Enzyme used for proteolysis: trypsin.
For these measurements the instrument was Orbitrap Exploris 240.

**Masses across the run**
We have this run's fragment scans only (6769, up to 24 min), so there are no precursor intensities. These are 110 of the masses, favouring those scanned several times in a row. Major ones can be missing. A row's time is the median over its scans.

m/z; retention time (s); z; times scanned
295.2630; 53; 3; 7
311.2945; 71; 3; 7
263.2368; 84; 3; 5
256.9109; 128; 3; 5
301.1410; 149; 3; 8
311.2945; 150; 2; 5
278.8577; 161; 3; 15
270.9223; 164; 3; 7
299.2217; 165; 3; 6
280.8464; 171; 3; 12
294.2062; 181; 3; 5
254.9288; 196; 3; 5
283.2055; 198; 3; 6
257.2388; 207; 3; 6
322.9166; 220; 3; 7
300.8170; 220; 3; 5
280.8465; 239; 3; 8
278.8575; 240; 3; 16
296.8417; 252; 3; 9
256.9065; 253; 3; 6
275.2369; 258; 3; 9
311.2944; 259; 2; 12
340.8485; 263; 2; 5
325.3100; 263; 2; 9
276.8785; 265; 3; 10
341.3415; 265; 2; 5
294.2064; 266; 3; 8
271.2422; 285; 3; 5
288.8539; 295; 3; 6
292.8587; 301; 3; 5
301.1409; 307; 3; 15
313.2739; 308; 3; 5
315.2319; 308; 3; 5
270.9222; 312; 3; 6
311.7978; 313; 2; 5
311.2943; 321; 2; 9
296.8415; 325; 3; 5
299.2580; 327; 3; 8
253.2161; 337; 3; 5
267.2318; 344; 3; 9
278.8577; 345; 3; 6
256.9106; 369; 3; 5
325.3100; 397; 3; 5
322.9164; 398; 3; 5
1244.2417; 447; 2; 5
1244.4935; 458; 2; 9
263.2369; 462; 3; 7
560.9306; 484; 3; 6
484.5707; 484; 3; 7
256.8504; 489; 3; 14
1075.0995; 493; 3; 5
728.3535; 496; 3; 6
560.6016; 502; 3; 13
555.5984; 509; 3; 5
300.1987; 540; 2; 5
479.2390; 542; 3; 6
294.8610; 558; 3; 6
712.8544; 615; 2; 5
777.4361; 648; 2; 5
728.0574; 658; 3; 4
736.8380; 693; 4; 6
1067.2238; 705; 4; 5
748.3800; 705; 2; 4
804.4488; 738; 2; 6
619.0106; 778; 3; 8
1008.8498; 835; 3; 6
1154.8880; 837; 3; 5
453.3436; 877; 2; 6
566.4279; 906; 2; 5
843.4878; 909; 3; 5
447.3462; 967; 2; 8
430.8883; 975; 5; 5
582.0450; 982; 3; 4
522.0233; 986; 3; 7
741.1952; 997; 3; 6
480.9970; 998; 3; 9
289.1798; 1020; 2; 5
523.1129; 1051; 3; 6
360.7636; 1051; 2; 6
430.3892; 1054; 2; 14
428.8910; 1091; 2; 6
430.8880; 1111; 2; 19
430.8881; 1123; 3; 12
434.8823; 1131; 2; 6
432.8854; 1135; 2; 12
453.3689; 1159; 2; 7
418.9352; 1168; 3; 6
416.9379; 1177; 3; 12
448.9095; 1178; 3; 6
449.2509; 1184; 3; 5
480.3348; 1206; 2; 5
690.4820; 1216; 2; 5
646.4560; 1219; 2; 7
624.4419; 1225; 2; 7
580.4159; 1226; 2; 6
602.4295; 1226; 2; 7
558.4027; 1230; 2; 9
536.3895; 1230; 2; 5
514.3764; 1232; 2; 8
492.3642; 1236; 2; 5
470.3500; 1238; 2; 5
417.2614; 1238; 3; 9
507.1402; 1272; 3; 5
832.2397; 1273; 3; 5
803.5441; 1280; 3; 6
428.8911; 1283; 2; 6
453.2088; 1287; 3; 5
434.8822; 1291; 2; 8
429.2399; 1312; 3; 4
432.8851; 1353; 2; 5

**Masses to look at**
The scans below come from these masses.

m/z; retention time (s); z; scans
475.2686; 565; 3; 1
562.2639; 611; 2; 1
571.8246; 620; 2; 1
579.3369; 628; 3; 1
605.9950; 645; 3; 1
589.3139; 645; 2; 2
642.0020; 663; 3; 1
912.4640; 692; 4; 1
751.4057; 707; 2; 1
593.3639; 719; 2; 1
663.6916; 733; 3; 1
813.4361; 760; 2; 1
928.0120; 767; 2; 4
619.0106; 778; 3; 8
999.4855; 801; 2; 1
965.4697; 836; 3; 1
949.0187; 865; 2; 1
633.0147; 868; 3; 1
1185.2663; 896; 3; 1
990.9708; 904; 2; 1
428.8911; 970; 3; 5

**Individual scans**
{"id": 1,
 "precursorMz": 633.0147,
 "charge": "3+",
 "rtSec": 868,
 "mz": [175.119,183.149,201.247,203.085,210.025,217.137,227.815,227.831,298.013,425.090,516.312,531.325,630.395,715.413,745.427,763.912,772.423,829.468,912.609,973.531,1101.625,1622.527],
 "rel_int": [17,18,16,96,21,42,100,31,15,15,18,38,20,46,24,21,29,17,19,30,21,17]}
Top candidate: [Acetyl]-TPLEEAIKDIDVSGVLR
Est. probability: 0.60
Alternatives: [Acetyl]-TPIEEAIKDIDVSGVLR [0.25]
The I/L forms fit the peaks equally well.
Peak labels for the first candidate:
m/z 175.119: y1
m/z 531.325: y5
m/z 630.395: y6
m/z 745.427: y7
m/z 763.912: y14-NH3++
m/z 772.423: y14++
m/z 973.531: y9
m/z 1101.625: y10

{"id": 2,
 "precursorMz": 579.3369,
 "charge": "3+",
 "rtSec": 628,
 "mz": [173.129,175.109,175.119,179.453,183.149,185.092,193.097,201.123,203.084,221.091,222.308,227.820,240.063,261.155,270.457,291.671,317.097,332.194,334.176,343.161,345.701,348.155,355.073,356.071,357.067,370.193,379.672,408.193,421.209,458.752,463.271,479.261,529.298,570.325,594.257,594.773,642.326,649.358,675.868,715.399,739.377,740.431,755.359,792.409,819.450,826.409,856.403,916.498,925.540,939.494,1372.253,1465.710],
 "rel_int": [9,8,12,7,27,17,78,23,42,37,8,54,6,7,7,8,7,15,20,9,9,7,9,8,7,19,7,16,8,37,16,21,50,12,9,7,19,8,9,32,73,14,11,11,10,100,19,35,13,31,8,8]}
Top candidate: GLKAEALGAPISVPVGEK
Est. probability: 0.90
Alternatives: none close
Peak labels:
m/z 463.271: y9++
m/z 529.298: y5
m/z 570.325: b6
m/z 715.399: y7
m/z 740.431: b8
m/z 925.540: y9
Probably co-isolated: GYISPYFANK [z=2] - b2 221.091, y2 261.155, y3 332.194, b3 334.176, b4 421.209, y4 479.261, y5 642.326, y6 739.377, y7 826.409, y8 939.494

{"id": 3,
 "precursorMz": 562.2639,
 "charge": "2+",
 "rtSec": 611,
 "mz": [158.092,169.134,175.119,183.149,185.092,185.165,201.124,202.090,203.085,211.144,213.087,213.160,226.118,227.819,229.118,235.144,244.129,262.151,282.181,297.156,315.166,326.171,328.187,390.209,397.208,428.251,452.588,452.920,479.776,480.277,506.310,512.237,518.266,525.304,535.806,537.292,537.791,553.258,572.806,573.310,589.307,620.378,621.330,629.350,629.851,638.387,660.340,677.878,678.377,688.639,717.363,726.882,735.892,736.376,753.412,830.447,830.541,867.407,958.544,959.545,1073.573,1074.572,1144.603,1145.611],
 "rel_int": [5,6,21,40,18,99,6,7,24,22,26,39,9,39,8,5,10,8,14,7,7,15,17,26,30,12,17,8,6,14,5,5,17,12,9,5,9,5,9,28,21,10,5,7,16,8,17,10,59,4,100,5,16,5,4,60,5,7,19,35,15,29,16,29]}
Top candidate: QQMDDFAIR
Est. probability: 0.90
Alternatives: none close
Peak labels:
m/z 158.092: y1-NH3
m/z 175.119: y1
m/z 506.310: y4
m/z 553.258: precursor-H2O++
m/z 621.330: y5
m/z 736.376: y6
m/z 867.407: y7

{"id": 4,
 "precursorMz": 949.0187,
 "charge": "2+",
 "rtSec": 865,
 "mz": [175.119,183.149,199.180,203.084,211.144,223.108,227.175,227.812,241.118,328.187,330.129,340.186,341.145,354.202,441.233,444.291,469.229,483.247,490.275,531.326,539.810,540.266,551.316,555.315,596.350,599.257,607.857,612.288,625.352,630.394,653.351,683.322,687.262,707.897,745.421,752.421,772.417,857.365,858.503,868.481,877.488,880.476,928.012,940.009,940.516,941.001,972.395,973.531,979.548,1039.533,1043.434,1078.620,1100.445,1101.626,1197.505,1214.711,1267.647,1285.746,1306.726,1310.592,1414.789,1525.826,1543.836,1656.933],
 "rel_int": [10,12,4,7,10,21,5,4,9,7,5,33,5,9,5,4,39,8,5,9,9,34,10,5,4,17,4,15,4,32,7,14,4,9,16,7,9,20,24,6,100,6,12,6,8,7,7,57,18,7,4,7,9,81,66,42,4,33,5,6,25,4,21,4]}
Top candidate: [Acetyl]-TPLEEAIKDIDVSGVLR
Est. probability: 0.70
Alternatives: [Acetyl]-TPIEEAIKDIDVSGVLR [0.30]
The I/L forms fit the peaks equally well.
Peak labels for the first candidate:
m/z 175.119: y1
m/z 183.149: int(PL-CO)
m/z 211.144: int(PL)
m/z 223.108: b2-H2O
m/z 241.118: b2
m/z 328.187: int(IDV)
m/z 330.129: int(EEA)
m/z 340.186: int(PLE)
m/z 354.202: b3
m/z 444.291: y4
m/z 469.229: int(PLEE)
m/z 483.247: b4
m/z 531.326: y5
m/z 540.266: int(PLEEA)
m/z 551.316: y10++
m/z 607.857: y11++
m/z 612.288: b5
m/z 630.394: y6
m/z 653.351: int(PLEEAI)
m/z 683.322: b6
m/z 707.897: y13++
m/z 745.421: y7
m/z 772.417: y14++
m/z 858.503: y8
m/z 868.481: y16-H2O++
m/z 877.488: y16++
m/z 940.009: precursor-H2O++
m/z 940.516: precursor-H2O++ isotope
m/z 973.531: y9
m/z 1039.533: b9
m/z 1101.626: y10
m/z 1214.711: y11
m/z 1267.647: b11
m/z 1285.746: y12
m/z 1414.789: y13
m/z 1525.826: y14-H2O
m/z 1543.836: y14

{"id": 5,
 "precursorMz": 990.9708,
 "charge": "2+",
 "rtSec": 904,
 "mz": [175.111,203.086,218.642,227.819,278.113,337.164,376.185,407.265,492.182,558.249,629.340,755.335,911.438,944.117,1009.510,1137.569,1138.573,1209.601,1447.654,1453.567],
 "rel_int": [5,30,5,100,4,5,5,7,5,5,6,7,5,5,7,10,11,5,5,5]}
Top candidate: [Gln->pyro-Glu]-QALFDNTAGAMGDALDFIK
Est. probability: 0.60
Alternatives: something unlisted [0.40]
Peak labels:
m/z 407.265: y3
m/z 558.249: b5
m/z 755.335: b7-H2O
m/z 1009.510: y9
m/z 1137.569: y11
m/z 1138.573: y11 isotope

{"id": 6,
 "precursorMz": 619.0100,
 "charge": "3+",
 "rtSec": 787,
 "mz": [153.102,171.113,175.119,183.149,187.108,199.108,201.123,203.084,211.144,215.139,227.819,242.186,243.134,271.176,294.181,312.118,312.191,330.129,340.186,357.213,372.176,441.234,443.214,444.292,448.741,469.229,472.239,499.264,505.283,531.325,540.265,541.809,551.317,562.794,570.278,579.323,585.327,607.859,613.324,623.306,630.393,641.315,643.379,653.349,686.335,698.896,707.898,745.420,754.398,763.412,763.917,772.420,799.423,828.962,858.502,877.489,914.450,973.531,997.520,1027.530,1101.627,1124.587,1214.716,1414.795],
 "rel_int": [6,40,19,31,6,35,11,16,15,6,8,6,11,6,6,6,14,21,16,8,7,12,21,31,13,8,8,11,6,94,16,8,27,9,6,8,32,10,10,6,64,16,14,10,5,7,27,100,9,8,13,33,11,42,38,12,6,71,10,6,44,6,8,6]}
Top candidate: TPLEEAIKDIDVSGVLR
Est. probability: 0.70
Alternatives: TPIEEAIKDIDVSGVLR [0.30]
The I/L forms fit the peaks equally well.
Peak labels for the first candidate:
m/z 171.113: a2
m/z 175.119: y1
m/z 183.149: int(PL-CO)
m/z 187.108: int(VS)
m/z 199.108: b2
m/z 211.144: int(PL)
m/z 215.139: int(LE-CO)
m/z 242.186: int(IK)
m/z 243.134: int(LE)
m/z 271.176: y2-NH3
m/z 294.181: b3-H2O
m/z 312.118: int(EEA-H2O)
m/z 312.191: b3
m/z 330.129: int(EEA)
m/z 340.186: int(PLE)
m/z 357.213: int(IKD)
m/z 372.176: int(LEE)
m/z 441.234: b4
m/z 443.214: int(LEEA)
m/z 444.292: y4
m/z 469.229: int(PLEE)
m/z 472.239: int(KDID)
m/z 499.264: b9++
m/z 531.325: y5
m/z 540.265: int(PLEEA)
m/z 551.317: y10++
m/z 570.278: b5
m/z 585.327: y16+++
m/z 607.859: y11++
m/z 613.324: b11++
m/z 623.306: b6-H2O
m/z 630.393: y6
m/z 641.315: b6
m/z 643.379: y12++
m/z 653.349: int(PLEEAI)
m/z 698.896: y13-H2O++
m/z 707.898: y13++
m/z 745.420: y7
m/z 754.398: b7
m/z 763.412: y14-H2O++
m/z 763.917: y14-H2O++ isotope
m/z 772.420: y14++
m/z 828.962: y15++
m/z 858.502: y8
m/z 877.489: y16++
m/z 973.531: y9
m/z 997.520: b9
m/z 1101.627: y10
m/z 1214.716: y11
m/z 1414.795: y13

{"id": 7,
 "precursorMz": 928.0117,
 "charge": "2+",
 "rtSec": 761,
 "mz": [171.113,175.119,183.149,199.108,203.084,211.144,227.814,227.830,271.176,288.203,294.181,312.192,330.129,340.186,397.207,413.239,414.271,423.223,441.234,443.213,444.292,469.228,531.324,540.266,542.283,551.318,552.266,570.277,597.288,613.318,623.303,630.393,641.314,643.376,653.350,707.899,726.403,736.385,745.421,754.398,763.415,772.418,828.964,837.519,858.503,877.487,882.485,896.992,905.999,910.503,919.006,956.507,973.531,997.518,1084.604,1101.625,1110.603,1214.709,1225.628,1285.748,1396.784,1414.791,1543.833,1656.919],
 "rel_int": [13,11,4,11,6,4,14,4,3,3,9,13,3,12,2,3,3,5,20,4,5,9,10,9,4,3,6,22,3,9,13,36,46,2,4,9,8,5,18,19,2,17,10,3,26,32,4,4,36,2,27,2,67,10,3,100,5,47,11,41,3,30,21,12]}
Top candidate: TPLEEAIKDIDVSGVLR
Est. probability: 0.70
Alternatives: TPIEEAIKDIDVSGVLR [0.30]
The I/L forms fit the peaks equally well.
Peak labels for the first candidate:
m/z 171.113: a2
m/z 175.119: y1
m/z 183.149: int(PL-CO)
m/z 199.108: b2
m/z 211.144: int(PL)
m/z 271.176: y2-NH3
m/z 288.203: y2
m/z 294.181: b3-H2O
m/z 312.192: b3
m/z 330.129: int(EEA)
m/z 340.186: int(PLE)
m/z 413.239: a4
m/z 423.223: b4-H2O
m/z 441.234: b4
m/z 443.213: int(LEEA)
m/z 444.292: y4
m/z 469.228: int(PLEE)
m/z 531.324: y5
m/z 540.266: int(PLEEA)
m/z 542.283: a5
m/z 551.318: y10++
m/z 552.266: b5-H2O
m/z 570.277: b5
m/z 613.318: b11++
m/z 623.303: b6-H2O
m/z 630.393: y6
m/z 641.314: b6
m/z 643.376: y12++
m/z 653.350: int(PLEEAI)
m/z 707.899: y13++
m/z 726.403: a7
m/z 736.385: b7-H2O
m/z 745.421: y7
m/z 754.398: b7
m/z 763.415: y14-H2O++
m/z 772.418: y14++
m/z 828.964: y15++
m/z 858.503: y8
m/z 877.487: y16++
m/z 882.485: b8
m/z 919.006: precursor-H2O++
m/z 956.507: y9-NH3
m/z 973.531: y9
m/z 997.518: b9
m/z 1084.604: y10-NH3
m/z 1101.625: y10
m/z 1110.603: b10
m/z 1214.709: y11
m/z 1225.628: b11
m/z 1285.748: y12
m/z 1396.784: y13-H2O
m/z 1414.791: y13
m/z 1543.833: y14
m/z 1656.919: y15

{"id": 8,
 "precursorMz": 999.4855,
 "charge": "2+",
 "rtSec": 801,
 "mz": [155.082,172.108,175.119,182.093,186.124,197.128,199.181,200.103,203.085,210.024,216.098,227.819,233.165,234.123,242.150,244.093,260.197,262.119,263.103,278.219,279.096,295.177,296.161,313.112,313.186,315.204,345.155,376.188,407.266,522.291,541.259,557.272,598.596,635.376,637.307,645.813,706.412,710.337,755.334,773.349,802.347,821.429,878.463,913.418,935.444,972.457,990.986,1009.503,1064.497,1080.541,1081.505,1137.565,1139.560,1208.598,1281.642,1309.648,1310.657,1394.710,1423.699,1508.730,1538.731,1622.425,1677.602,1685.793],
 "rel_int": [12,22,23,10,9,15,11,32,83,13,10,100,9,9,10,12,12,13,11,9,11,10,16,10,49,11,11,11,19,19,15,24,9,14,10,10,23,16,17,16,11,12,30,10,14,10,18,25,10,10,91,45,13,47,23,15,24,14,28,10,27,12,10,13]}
Top candidate: QALFDNTAGAMGDALDFIK
Est. probability: 0.99
Alternatives: none close
Peak labels:
m/z 172.108: a2
m/z 182.093: b2-H2O
m/z 200.103: b2
m/z 203.085: int(AM)
m/z 216.098: int(NT)
m/z 244.093: int(GDA)
m/z 260.197: y2
m/z 263.103: int(FD)
m/z 295.177: b3-H2O
m/z 296.161: b3-NH3
m/z 313.186: b3
m/z 376.188: int(LFD)
m/z 407.266: y3
m/z 522.291: y4
m/z 557.272: b5-H2O
m/z 635.376: y5
m/z 706.412: y6
m/z 773.349: b7-NH3
m/z 878.463: y8
m/z 990.986: precursor-NH3++
m/z 1009.503: y9
m/z 1080.541: y10
m/z 1137.565: y11
m/z 1208.598: y12
m/z 1309.648: y13
m/z 1423.699: y14
m/z 1538.731: y15
m/z 1685.793: y16

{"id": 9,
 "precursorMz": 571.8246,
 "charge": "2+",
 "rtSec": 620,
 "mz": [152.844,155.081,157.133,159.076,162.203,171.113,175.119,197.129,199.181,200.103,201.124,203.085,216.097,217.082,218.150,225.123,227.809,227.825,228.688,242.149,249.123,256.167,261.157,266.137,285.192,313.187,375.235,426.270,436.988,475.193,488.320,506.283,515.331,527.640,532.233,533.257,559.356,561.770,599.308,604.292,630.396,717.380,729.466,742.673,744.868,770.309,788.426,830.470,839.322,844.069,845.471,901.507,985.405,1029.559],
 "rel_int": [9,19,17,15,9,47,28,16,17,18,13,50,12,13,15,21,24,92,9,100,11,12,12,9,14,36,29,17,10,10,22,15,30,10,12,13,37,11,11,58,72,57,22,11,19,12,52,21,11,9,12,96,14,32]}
Top candidate: IGAALIADAEAK
Est. probability: 0.99
Alternatives: none close
Peak labels:
m/z 171.113: b2
m/z 200.103: int(GAA)
m/z 201.124: y2-NH3
m/z 218.150: y2
m/z 242.149: b3
m/z 256.167: int(AAL)
m/z 285.192: a4
m/z 313.187: b4
m/z 426.270: b5
m/z 506.283: y11-H2O++
m/z 533.257: y5
m/z 604.292: y6
m/z 717.380: y7
m/z 830.470: y8
m/z 901.507: y9
m/z 1029.559: y11

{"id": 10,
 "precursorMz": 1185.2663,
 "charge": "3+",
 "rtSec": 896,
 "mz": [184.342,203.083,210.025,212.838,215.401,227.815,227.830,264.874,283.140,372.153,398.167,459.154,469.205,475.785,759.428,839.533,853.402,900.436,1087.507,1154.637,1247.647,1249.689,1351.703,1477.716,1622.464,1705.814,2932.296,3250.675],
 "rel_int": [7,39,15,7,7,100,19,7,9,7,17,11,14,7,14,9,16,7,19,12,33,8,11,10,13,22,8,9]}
Top candidate: ELGEPLLTSTLILPGQDAPMDDPYDIEQLLEK
Est. probability: 0.60
Alternatives: something unlisted [0.40]
Peak labels:
m/z 283.140: int(PGQ)
m/z 372.153: int(GQDA)
m/z 398.167: int(PGQD)
m/z 459.154: int(PMDD)
m/z 469.205: int(PGQDA)
m/z 759.428: y6
m/z 853.402: y14++
m/z 1087.507: y19++
m/z 1154.637: b11
m/z 1247.647: y10
m/z 1477.716: y12
m/z 1705.814: y14

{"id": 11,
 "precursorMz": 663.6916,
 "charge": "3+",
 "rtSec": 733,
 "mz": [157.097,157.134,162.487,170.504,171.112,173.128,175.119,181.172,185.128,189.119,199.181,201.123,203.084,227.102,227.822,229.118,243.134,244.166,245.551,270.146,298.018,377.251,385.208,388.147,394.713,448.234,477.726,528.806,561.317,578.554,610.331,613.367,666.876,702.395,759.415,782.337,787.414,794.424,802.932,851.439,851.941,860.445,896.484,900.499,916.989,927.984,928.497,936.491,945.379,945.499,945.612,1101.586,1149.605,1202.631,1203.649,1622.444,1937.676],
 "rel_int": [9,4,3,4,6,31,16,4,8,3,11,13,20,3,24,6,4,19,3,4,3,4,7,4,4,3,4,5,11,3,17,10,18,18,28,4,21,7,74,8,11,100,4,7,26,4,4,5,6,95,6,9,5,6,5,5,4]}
Top candidate: VGIDSNALYRLPEIAAMR
Est. probability: 0.99
Alternatives: none close
Peak labels:
m/z 157.097: b2
m/z 157.134: int(AL-CO)
m/z 171.112: int(GI)
m/z 175.119: y1
m/z 185.128: int(AL)
m/z 201.123: int(ID-CO)
m/z 203.084: int(AM)
m/z 227.102: int(PE)
m/z 229.118: int(ID)
m/z 243.134: int(EI)
m/z 385.208: b4
m/z 388.147: int(DSNA)
m/z 448.234: y4
m/z 528.806: y9++
m/z 561.317: y5
m/z 610.331: y10++
m/z 666.876: y11++
m/z 702.395: y12++
m/z 759.415: y13++
m/z 787.414: y7
m/z 794.424: y14-NH3++
m/z 802.932: y14++
m/z 851.439: y15-H2O++
m/z 851.941: y15-H2O++ isotope
m/z 860.445: y15++
m/z 900.499: y8
m/z 916.989: y16++
m/z 936.491: y17-H2O++
m/z 945.499: y17++

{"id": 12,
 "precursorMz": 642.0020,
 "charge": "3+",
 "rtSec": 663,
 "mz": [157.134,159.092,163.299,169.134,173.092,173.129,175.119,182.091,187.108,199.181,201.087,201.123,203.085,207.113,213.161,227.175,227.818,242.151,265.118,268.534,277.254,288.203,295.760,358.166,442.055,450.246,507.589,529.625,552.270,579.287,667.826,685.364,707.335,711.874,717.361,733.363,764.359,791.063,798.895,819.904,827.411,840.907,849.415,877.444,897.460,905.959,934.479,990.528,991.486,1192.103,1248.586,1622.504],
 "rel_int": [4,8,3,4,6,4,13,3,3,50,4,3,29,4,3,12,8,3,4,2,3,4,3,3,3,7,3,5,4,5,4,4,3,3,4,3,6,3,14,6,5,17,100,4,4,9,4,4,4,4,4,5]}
Top candidate: LITYVRDELNQEFQR
Est. probability: 0.99
Alternatives: none close
Peak labels:
m/z 175.119: y1
m/z 199.181: a2
m/z 227.175: b2
m/z 265.118: int(TY)
m/z 450.246: y3
m/z 579.287: y4
m/z 667.826: y10++
m/z 717.361: y11++
m/z 798.895: y12++
m/z 840.907: y13-NH3++
m/z 849.415: y13++
m/z 905.959: y14++
m/z 934.479: y7
m/z 990.528: b8

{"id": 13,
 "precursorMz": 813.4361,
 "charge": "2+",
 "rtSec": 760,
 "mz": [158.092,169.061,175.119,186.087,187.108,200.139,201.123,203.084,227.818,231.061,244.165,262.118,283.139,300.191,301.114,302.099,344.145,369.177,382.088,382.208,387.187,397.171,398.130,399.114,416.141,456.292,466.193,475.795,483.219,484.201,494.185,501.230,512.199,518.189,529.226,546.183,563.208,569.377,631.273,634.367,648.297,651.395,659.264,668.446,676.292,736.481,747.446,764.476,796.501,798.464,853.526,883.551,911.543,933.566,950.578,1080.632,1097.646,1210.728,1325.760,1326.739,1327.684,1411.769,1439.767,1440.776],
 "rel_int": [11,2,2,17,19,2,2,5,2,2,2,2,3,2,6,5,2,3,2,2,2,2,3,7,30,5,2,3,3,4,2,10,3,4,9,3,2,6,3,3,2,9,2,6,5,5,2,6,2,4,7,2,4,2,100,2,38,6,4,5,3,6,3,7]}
Top candidate: NADDIFPGQVLRIPA
Est. probability: 0.99
Alternatives: none close
Peak labels:
m/z 158.092: a2
m/z 169.061: b2-NH3
m/z 186.087: b2
m/z 187.108: y2
m/z 231.061: int(DD)
m/z 283.139: int(PGQ)
m/z 300.191: y3
m/z 301.114: b3
m/z 302.099: int(ADD)
m/z 344.145: int(DDI)
m/z 382.208: int(PGQV)
m/z 398.130: b4-H2O
m/z 399.114: b4-NH3
m/z 416.141: b4
m/z 456.292: y4
m/z 475.795: y9++
m/z 501.230: a5
m/z 512.199: b5-NH3
m/z 529.226: b5
m/z 569.377: y5
m/z 648.297: a6
m/z 651.395: int(PGQVLR)
m/z 659.264: b6-NH3
m/z 668.446: y6
m/z 676.292: b6
m/z 796.501: y7
m/z 853.526: y8
m/z 950.578: y9
m/z 1097.646: y10
m/z 1210.728: y11
m/z 1325.760: y12
m/z 1411.769: a13
m/z 1439.767: b13
m/z 1440.776: y13

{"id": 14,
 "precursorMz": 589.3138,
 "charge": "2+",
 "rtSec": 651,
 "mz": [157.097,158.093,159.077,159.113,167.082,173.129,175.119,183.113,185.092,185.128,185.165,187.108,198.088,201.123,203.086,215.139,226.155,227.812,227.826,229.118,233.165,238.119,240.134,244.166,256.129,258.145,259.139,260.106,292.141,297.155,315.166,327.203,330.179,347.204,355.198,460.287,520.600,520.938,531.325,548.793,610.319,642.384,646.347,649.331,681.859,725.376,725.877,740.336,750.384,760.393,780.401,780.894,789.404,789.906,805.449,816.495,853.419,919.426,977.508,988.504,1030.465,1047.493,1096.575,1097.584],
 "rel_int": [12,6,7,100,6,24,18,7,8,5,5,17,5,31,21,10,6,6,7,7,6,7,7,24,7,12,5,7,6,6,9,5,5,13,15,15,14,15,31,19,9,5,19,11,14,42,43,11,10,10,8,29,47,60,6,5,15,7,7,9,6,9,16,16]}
Top candidate: SLNLTPTEFR
Est. probability: 0.90
Alternatives: none close
Peak labels:
m/z 158.093: y1-NH3
m/z 173.129: a2
m/z 175.119: y1
m/z 183.113: b2-H2O
m/z 201.123: b2
m/z 297.155: b3-H2O
m/z 315.166: b3
m/z 649.331: y5
m/z 750.384: y6
m/z 977.508: y8

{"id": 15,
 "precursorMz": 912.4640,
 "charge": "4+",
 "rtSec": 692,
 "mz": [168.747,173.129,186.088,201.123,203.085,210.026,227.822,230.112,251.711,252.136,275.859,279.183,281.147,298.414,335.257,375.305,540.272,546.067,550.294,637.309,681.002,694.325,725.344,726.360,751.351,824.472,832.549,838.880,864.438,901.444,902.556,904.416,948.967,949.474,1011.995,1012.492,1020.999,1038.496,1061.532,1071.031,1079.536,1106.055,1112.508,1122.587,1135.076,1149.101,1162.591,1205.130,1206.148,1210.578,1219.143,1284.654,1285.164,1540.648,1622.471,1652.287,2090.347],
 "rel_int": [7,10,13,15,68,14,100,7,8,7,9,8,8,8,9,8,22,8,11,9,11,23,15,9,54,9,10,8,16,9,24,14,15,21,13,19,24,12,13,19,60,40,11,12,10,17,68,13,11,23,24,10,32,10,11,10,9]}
Top candidate: LRQQMQGTGVEVSRNPDGSVALIMPGSITFDTNK
Est. probability: 0.60
Alternatives: something unlisted [0.40]
Peak labels:
m/z 230.112: y4-H2O++
m/z 540.272: y10++
m/z 681.002: b19+++
m/z 725.344: y6
m/z 948.967: b17++
m/z 949.474: b17++ isotope
m/z 1011.995: b19-H2O++
m/z 1012.492: b19-NH3++
m/z 1020.999: b19++
m/z 1061.532: y10-H2O
m/z 1079.536: y10
m/z 1106.055: b21++
m/z 1162.591: b22++
m/z 1210.578: y11
m/z 1219.143: b23++
m/z 1284.654: b24++

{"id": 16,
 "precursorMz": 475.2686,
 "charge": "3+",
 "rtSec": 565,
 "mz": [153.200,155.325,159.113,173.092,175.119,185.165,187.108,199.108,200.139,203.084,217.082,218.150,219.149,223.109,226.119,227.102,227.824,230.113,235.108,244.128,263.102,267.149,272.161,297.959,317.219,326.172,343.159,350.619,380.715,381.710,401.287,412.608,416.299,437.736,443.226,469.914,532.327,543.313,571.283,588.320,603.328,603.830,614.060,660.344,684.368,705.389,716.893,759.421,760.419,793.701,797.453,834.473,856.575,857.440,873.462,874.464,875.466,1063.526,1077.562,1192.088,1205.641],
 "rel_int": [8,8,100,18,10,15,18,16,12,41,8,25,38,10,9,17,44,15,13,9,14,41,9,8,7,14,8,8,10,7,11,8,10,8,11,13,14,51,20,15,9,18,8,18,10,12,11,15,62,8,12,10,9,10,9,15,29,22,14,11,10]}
Top candidate: VSQQIALLSEHAK
Est. probability: 0.99
Alternatives: none close
Peak labels:
m/z 159.113: a2
m/z 187.108: b2
m/z 200.139: y2-H2O
m/z 218.150: y2
m/z 443.226: b4
m/z 571.283: y5
m/z 603.830: b11++
m/z 684.368: y6
m/z 797.453: y7
Probably co-isolated: VFFDTNKSNIKDQYKPEVAK [z=5] - y3 317.219, y5 543.313, y7 834.473, y9 1077.562

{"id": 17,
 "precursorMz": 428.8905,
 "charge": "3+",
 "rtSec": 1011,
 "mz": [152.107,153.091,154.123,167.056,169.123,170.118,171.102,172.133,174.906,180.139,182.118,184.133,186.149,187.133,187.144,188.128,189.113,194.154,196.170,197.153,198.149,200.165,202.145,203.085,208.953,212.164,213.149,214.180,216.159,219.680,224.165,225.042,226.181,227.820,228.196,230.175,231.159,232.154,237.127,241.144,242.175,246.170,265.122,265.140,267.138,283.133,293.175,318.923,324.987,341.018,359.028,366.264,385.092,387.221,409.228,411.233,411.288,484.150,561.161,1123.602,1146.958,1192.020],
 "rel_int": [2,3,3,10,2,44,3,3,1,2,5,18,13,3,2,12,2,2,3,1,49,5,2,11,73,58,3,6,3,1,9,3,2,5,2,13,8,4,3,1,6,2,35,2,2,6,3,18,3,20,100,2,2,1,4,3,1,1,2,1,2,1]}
Top candidate: none found

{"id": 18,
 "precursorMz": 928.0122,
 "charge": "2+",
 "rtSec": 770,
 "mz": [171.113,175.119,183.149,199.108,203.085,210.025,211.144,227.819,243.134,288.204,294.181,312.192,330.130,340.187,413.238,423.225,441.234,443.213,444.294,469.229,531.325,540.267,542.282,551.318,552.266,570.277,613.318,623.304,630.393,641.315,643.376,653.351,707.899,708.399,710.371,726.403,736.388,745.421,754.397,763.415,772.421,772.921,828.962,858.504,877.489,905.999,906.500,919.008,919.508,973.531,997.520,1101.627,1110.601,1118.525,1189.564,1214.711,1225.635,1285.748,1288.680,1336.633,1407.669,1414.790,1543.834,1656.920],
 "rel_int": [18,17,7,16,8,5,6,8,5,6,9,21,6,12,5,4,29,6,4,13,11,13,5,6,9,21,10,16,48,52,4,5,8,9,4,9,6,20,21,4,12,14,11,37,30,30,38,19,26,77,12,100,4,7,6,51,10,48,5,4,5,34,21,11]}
Top candidate: TPLEEAIKDIDVSGVLR
Est. probability: 0.70
Alternatives: TPIEEAIKDIDVSGVLR [0.30]
The I/L forms fit the peaks equally well.
Peak labels for the first candidate:
m/z 171.113: a2
m/z 175.119: y1
m/z 183.149: int(PL-CO)
m/z 199.108: b2
m/z 211.144: int(PL)
m/z 243.134: int(LE)
m/z 288.204: y2
m/z 294.181: b3-H2O
m/z 312.192: b3
m/z 330.130: int(EEA)
m/z 340.187: int(PLE)
m/z 413.238: a4
m/z 423.225: b4-H2O
m/z 441.234: b4
m/z 443.213: int(LEEA)
m/z 444.294: y4
m/z 469.229: int(PLEE)
m/z 531.325: y5
m/z 540.267: int(PLEEA)
m/z 542.282: a5
m/z 551.318: y10++
m/z 552.266: b5-H2O
m/z 570.277: b5
m/z 613.318: b11++
m/z 623.304: b6-H2O
m/z 630.393: y6
m/z 641.315: b6
m/z 643.376: y12++
m/z 653.351: int(PLEEAI)
m/z 707.899: y13++
m/z 708.399: y13++ isotope
m/z 726.403: a7
m/z 736.388: b7-H2O
m/z 745.421: y7
m/z 754.397: b7
m/z 763.415: y14-H2O++
m/z 772.421: y14++
m/z 772.921: y14++ isotope
m/z 828.962: y15++
m/z 858.504: y8
m/z 877.489: y16++
m/z 919.008: precursor-H2O++
m/z 919.508: precursor-H2O++ isotope
m/z 973.531: y9
m/z 997.520: b9
m/z 1101.627: y10
m/z 1110.601: b10
m/z 1214.711: y11
m/z 1225.635: b11
m/z 1285.748: y12
m/z 1414.790: y13
m/z 1543.834: y14
m/z 1656.920: y15

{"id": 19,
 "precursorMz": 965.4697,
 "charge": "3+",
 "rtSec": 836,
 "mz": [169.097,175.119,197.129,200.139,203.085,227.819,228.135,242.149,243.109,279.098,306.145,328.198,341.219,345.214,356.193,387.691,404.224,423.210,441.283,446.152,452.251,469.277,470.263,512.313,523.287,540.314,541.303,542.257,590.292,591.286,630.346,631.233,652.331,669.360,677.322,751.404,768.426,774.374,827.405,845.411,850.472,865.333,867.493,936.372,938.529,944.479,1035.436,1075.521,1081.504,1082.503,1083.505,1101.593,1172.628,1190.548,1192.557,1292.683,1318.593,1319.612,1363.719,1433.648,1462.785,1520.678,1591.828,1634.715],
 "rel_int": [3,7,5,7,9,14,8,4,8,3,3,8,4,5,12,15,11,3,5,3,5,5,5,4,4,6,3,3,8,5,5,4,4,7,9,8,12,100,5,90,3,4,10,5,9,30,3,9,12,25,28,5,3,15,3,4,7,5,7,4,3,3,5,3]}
Top candidate: GANILAEVVSYAANSDGADMVAPSGEGATR as its M+1 isotope
Est. probability: 0.90
Alternatives: none close
Peak labels:
m/z 169.097: int(AP)
m/z 175.119: y1
m/z 200.139: int(NI-CO)
m/z 228.135: int(NI)
m/z 243.109: b3
m/z 306.145: int(YAA)
m/z 328.198: a4
m/z 341.219: int(NIL)
m/z 356.193: b4
m/z 387.691: y8++
m/z 404.224: y4
m/z 423.210: y9++
m/z 441.283: a5
m/z 452.251: b5-NH3
m/z 469.277: b5
m/z 523.287: b6-NH3
m/z 540.314: b6
m/z 590.292: y6
m/z 652.331: b7-NH3
m/z 669.360: b7
m/z 677.322: y7
m/z 751.404: b8-NH3
m/z 768.426: b8
m/z 774.374: y8
m/z 827.405: y9-H2O
m/z 845.411: y9
m/z 850.472: b9-NH3
m/z 867.493: b9
m/z 944.479: y10
m/z 1075.521: y11
m/z 1190.548: y12
m/z 1520.678: y16
m/z 1634.715: y17

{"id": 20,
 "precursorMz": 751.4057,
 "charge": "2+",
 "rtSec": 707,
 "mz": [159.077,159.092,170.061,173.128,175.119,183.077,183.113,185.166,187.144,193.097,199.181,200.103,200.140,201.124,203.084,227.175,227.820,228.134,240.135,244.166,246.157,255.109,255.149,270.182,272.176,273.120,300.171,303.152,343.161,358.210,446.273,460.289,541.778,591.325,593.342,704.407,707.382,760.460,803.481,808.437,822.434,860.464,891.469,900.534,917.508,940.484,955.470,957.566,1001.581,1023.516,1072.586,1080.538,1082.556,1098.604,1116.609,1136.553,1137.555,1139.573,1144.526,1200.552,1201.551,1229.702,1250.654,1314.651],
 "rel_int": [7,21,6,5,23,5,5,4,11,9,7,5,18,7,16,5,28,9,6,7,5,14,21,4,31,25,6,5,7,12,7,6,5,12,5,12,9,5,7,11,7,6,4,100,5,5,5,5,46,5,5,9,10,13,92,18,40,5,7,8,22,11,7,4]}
Top candidate: ASNIDTPVIMLTAR
Est. probability: 0.99
Alternatives: none close
Peak labels:
m/z 159.077: b2
m/z 175.119: y1
m/z 200.140: int(NI-CO)
m/z 228.134: int(NI)
m/z 246.157: y2
m/z 255.109: b3-H2O
m/z 273.120: b3
m/z 343.161: int(NID)
m/z 460.289: y4
m/z 591.325: y5
m/z 704.407: y6
m/z 707.382: y13-NH3++
m/z 803.481: y7
m/z 900.534: y8
m/z 1001.581: y9
m/z 1098.604: y10-H2O
m/z 1116.609: y10
m/z 1229.702: y11

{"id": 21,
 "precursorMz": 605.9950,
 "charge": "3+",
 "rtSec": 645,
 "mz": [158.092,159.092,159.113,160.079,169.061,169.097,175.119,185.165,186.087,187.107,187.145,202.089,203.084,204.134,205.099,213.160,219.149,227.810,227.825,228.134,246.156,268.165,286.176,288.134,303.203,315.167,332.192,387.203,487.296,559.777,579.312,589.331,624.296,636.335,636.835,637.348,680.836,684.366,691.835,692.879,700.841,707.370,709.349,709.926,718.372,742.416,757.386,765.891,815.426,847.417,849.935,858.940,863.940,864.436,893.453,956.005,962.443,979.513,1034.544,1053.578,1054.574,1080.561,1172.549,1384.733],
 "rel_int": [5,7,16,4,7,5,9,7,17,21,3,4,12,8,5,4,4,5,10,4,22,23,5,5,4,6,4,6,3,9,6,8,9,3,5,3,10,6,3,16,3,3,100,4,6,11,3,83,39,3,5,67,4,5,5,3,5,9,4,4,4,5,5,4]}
Top candidate: ANFVLNAVAREEAVQGK
Est. probability: 0.90
Alternatives: none close
Peak labels:
m/z 158.092: a2
m/z 169.061: b2-NH3
m/z 186.087: b2
m/z 187.107: y2-NH3
m/z 204.134: y2
m/z 315.167: y3-NH3
m/z 332.192: y3
m/z 579.312: y11++
m/z 636.335: y12++
m/z 636.835: y12++ isotope
m/z 684.366: b13-H2O++
m/z 692.879: y13++
m/z 742.416: y14++
m/z 1384.733: y13

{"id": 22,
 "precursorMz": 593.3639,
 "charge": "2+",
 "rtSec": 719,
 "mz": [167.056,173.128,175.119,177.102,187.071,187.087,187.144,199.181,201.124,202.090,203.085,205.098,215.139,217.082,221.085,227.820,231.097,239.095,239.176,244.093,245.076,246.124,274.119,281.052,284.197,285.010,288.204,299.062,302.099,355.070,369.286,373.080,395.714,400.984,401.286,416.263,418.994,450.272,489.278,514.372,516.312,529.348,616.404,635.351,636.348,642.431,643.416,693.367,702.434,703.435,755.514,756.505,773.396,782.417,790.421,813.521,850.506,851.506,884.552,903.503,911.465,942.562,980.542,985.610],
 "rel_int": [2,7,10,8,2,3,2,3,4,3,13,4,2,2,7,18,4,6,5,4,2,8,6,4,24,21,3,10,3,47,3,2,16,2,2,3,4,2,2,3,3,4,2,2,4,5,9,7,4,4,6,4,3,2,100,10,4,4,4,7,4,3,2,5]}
Top candidate: SLTELIIIQR
Est. probability: 0.90
Alternatives: none close
Peak labels:
m/z 173.128: a2
m/z 175.119: y1
m/z 201.124: b2
m/z 416.263: y3
m/z 529.348: y4
m/z 642.431: y5
m/z 755.514: y6
m/z 884.552: y7
m/z 985.610: y8

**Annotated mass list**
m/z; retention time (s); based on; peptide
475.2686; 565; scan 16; VSQQIALLSEHAK
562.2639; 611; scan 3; QQMDDFAIR
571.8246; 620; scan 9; IGAALIADAEAK
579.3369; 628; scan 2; GLKAEALGAPISVPVGEK
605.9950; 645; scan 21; ANFVLNAVAREEAVQGK
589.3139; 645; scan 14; SLNLTPTEFR
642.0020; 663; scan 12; LITYVRDELNQEFQR
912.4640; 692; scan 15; LRQQMQGTGVEVSRNPDGSVALIMPGSITFDTNK (uncertain)
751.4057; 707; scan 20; ASNIDTPVIMLTAR
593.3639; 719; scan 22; SLTELIIIQR
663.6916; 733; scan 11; VGIDSNALYRLPEIAAMR
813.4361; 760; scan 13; NADDIFPGQVLRIPA
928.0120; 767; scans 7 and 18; TPLEEAIKDIDVSGVLR (I or L uncertain)
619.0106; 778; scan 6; TPLEEAIKDIDVSGVLR (I or L uncertain)
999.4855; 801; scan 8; QALFDNTAGAMGDALDFIK
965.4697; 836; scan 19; GANILAEVVSYAANSDGADMVAPSGEGATR as its M+1 isotope
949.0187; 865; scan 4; [Acetyl]-TPLEEAIKDIDVSGVLR (I or L uncertain)
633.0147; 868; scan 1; [Acetyl]-TPLEEAIKDIDVSGVLR (I or L uncertain)
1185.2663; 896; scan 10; ELGEPLLTSTLILPGQDAPMDDPYDIEQLLEK (uncertain)
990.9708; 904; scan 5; [Gln->pyro-Glu]-QALFDNTAGAMGDALDFIK (uncertain)
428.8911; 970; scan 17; unassigned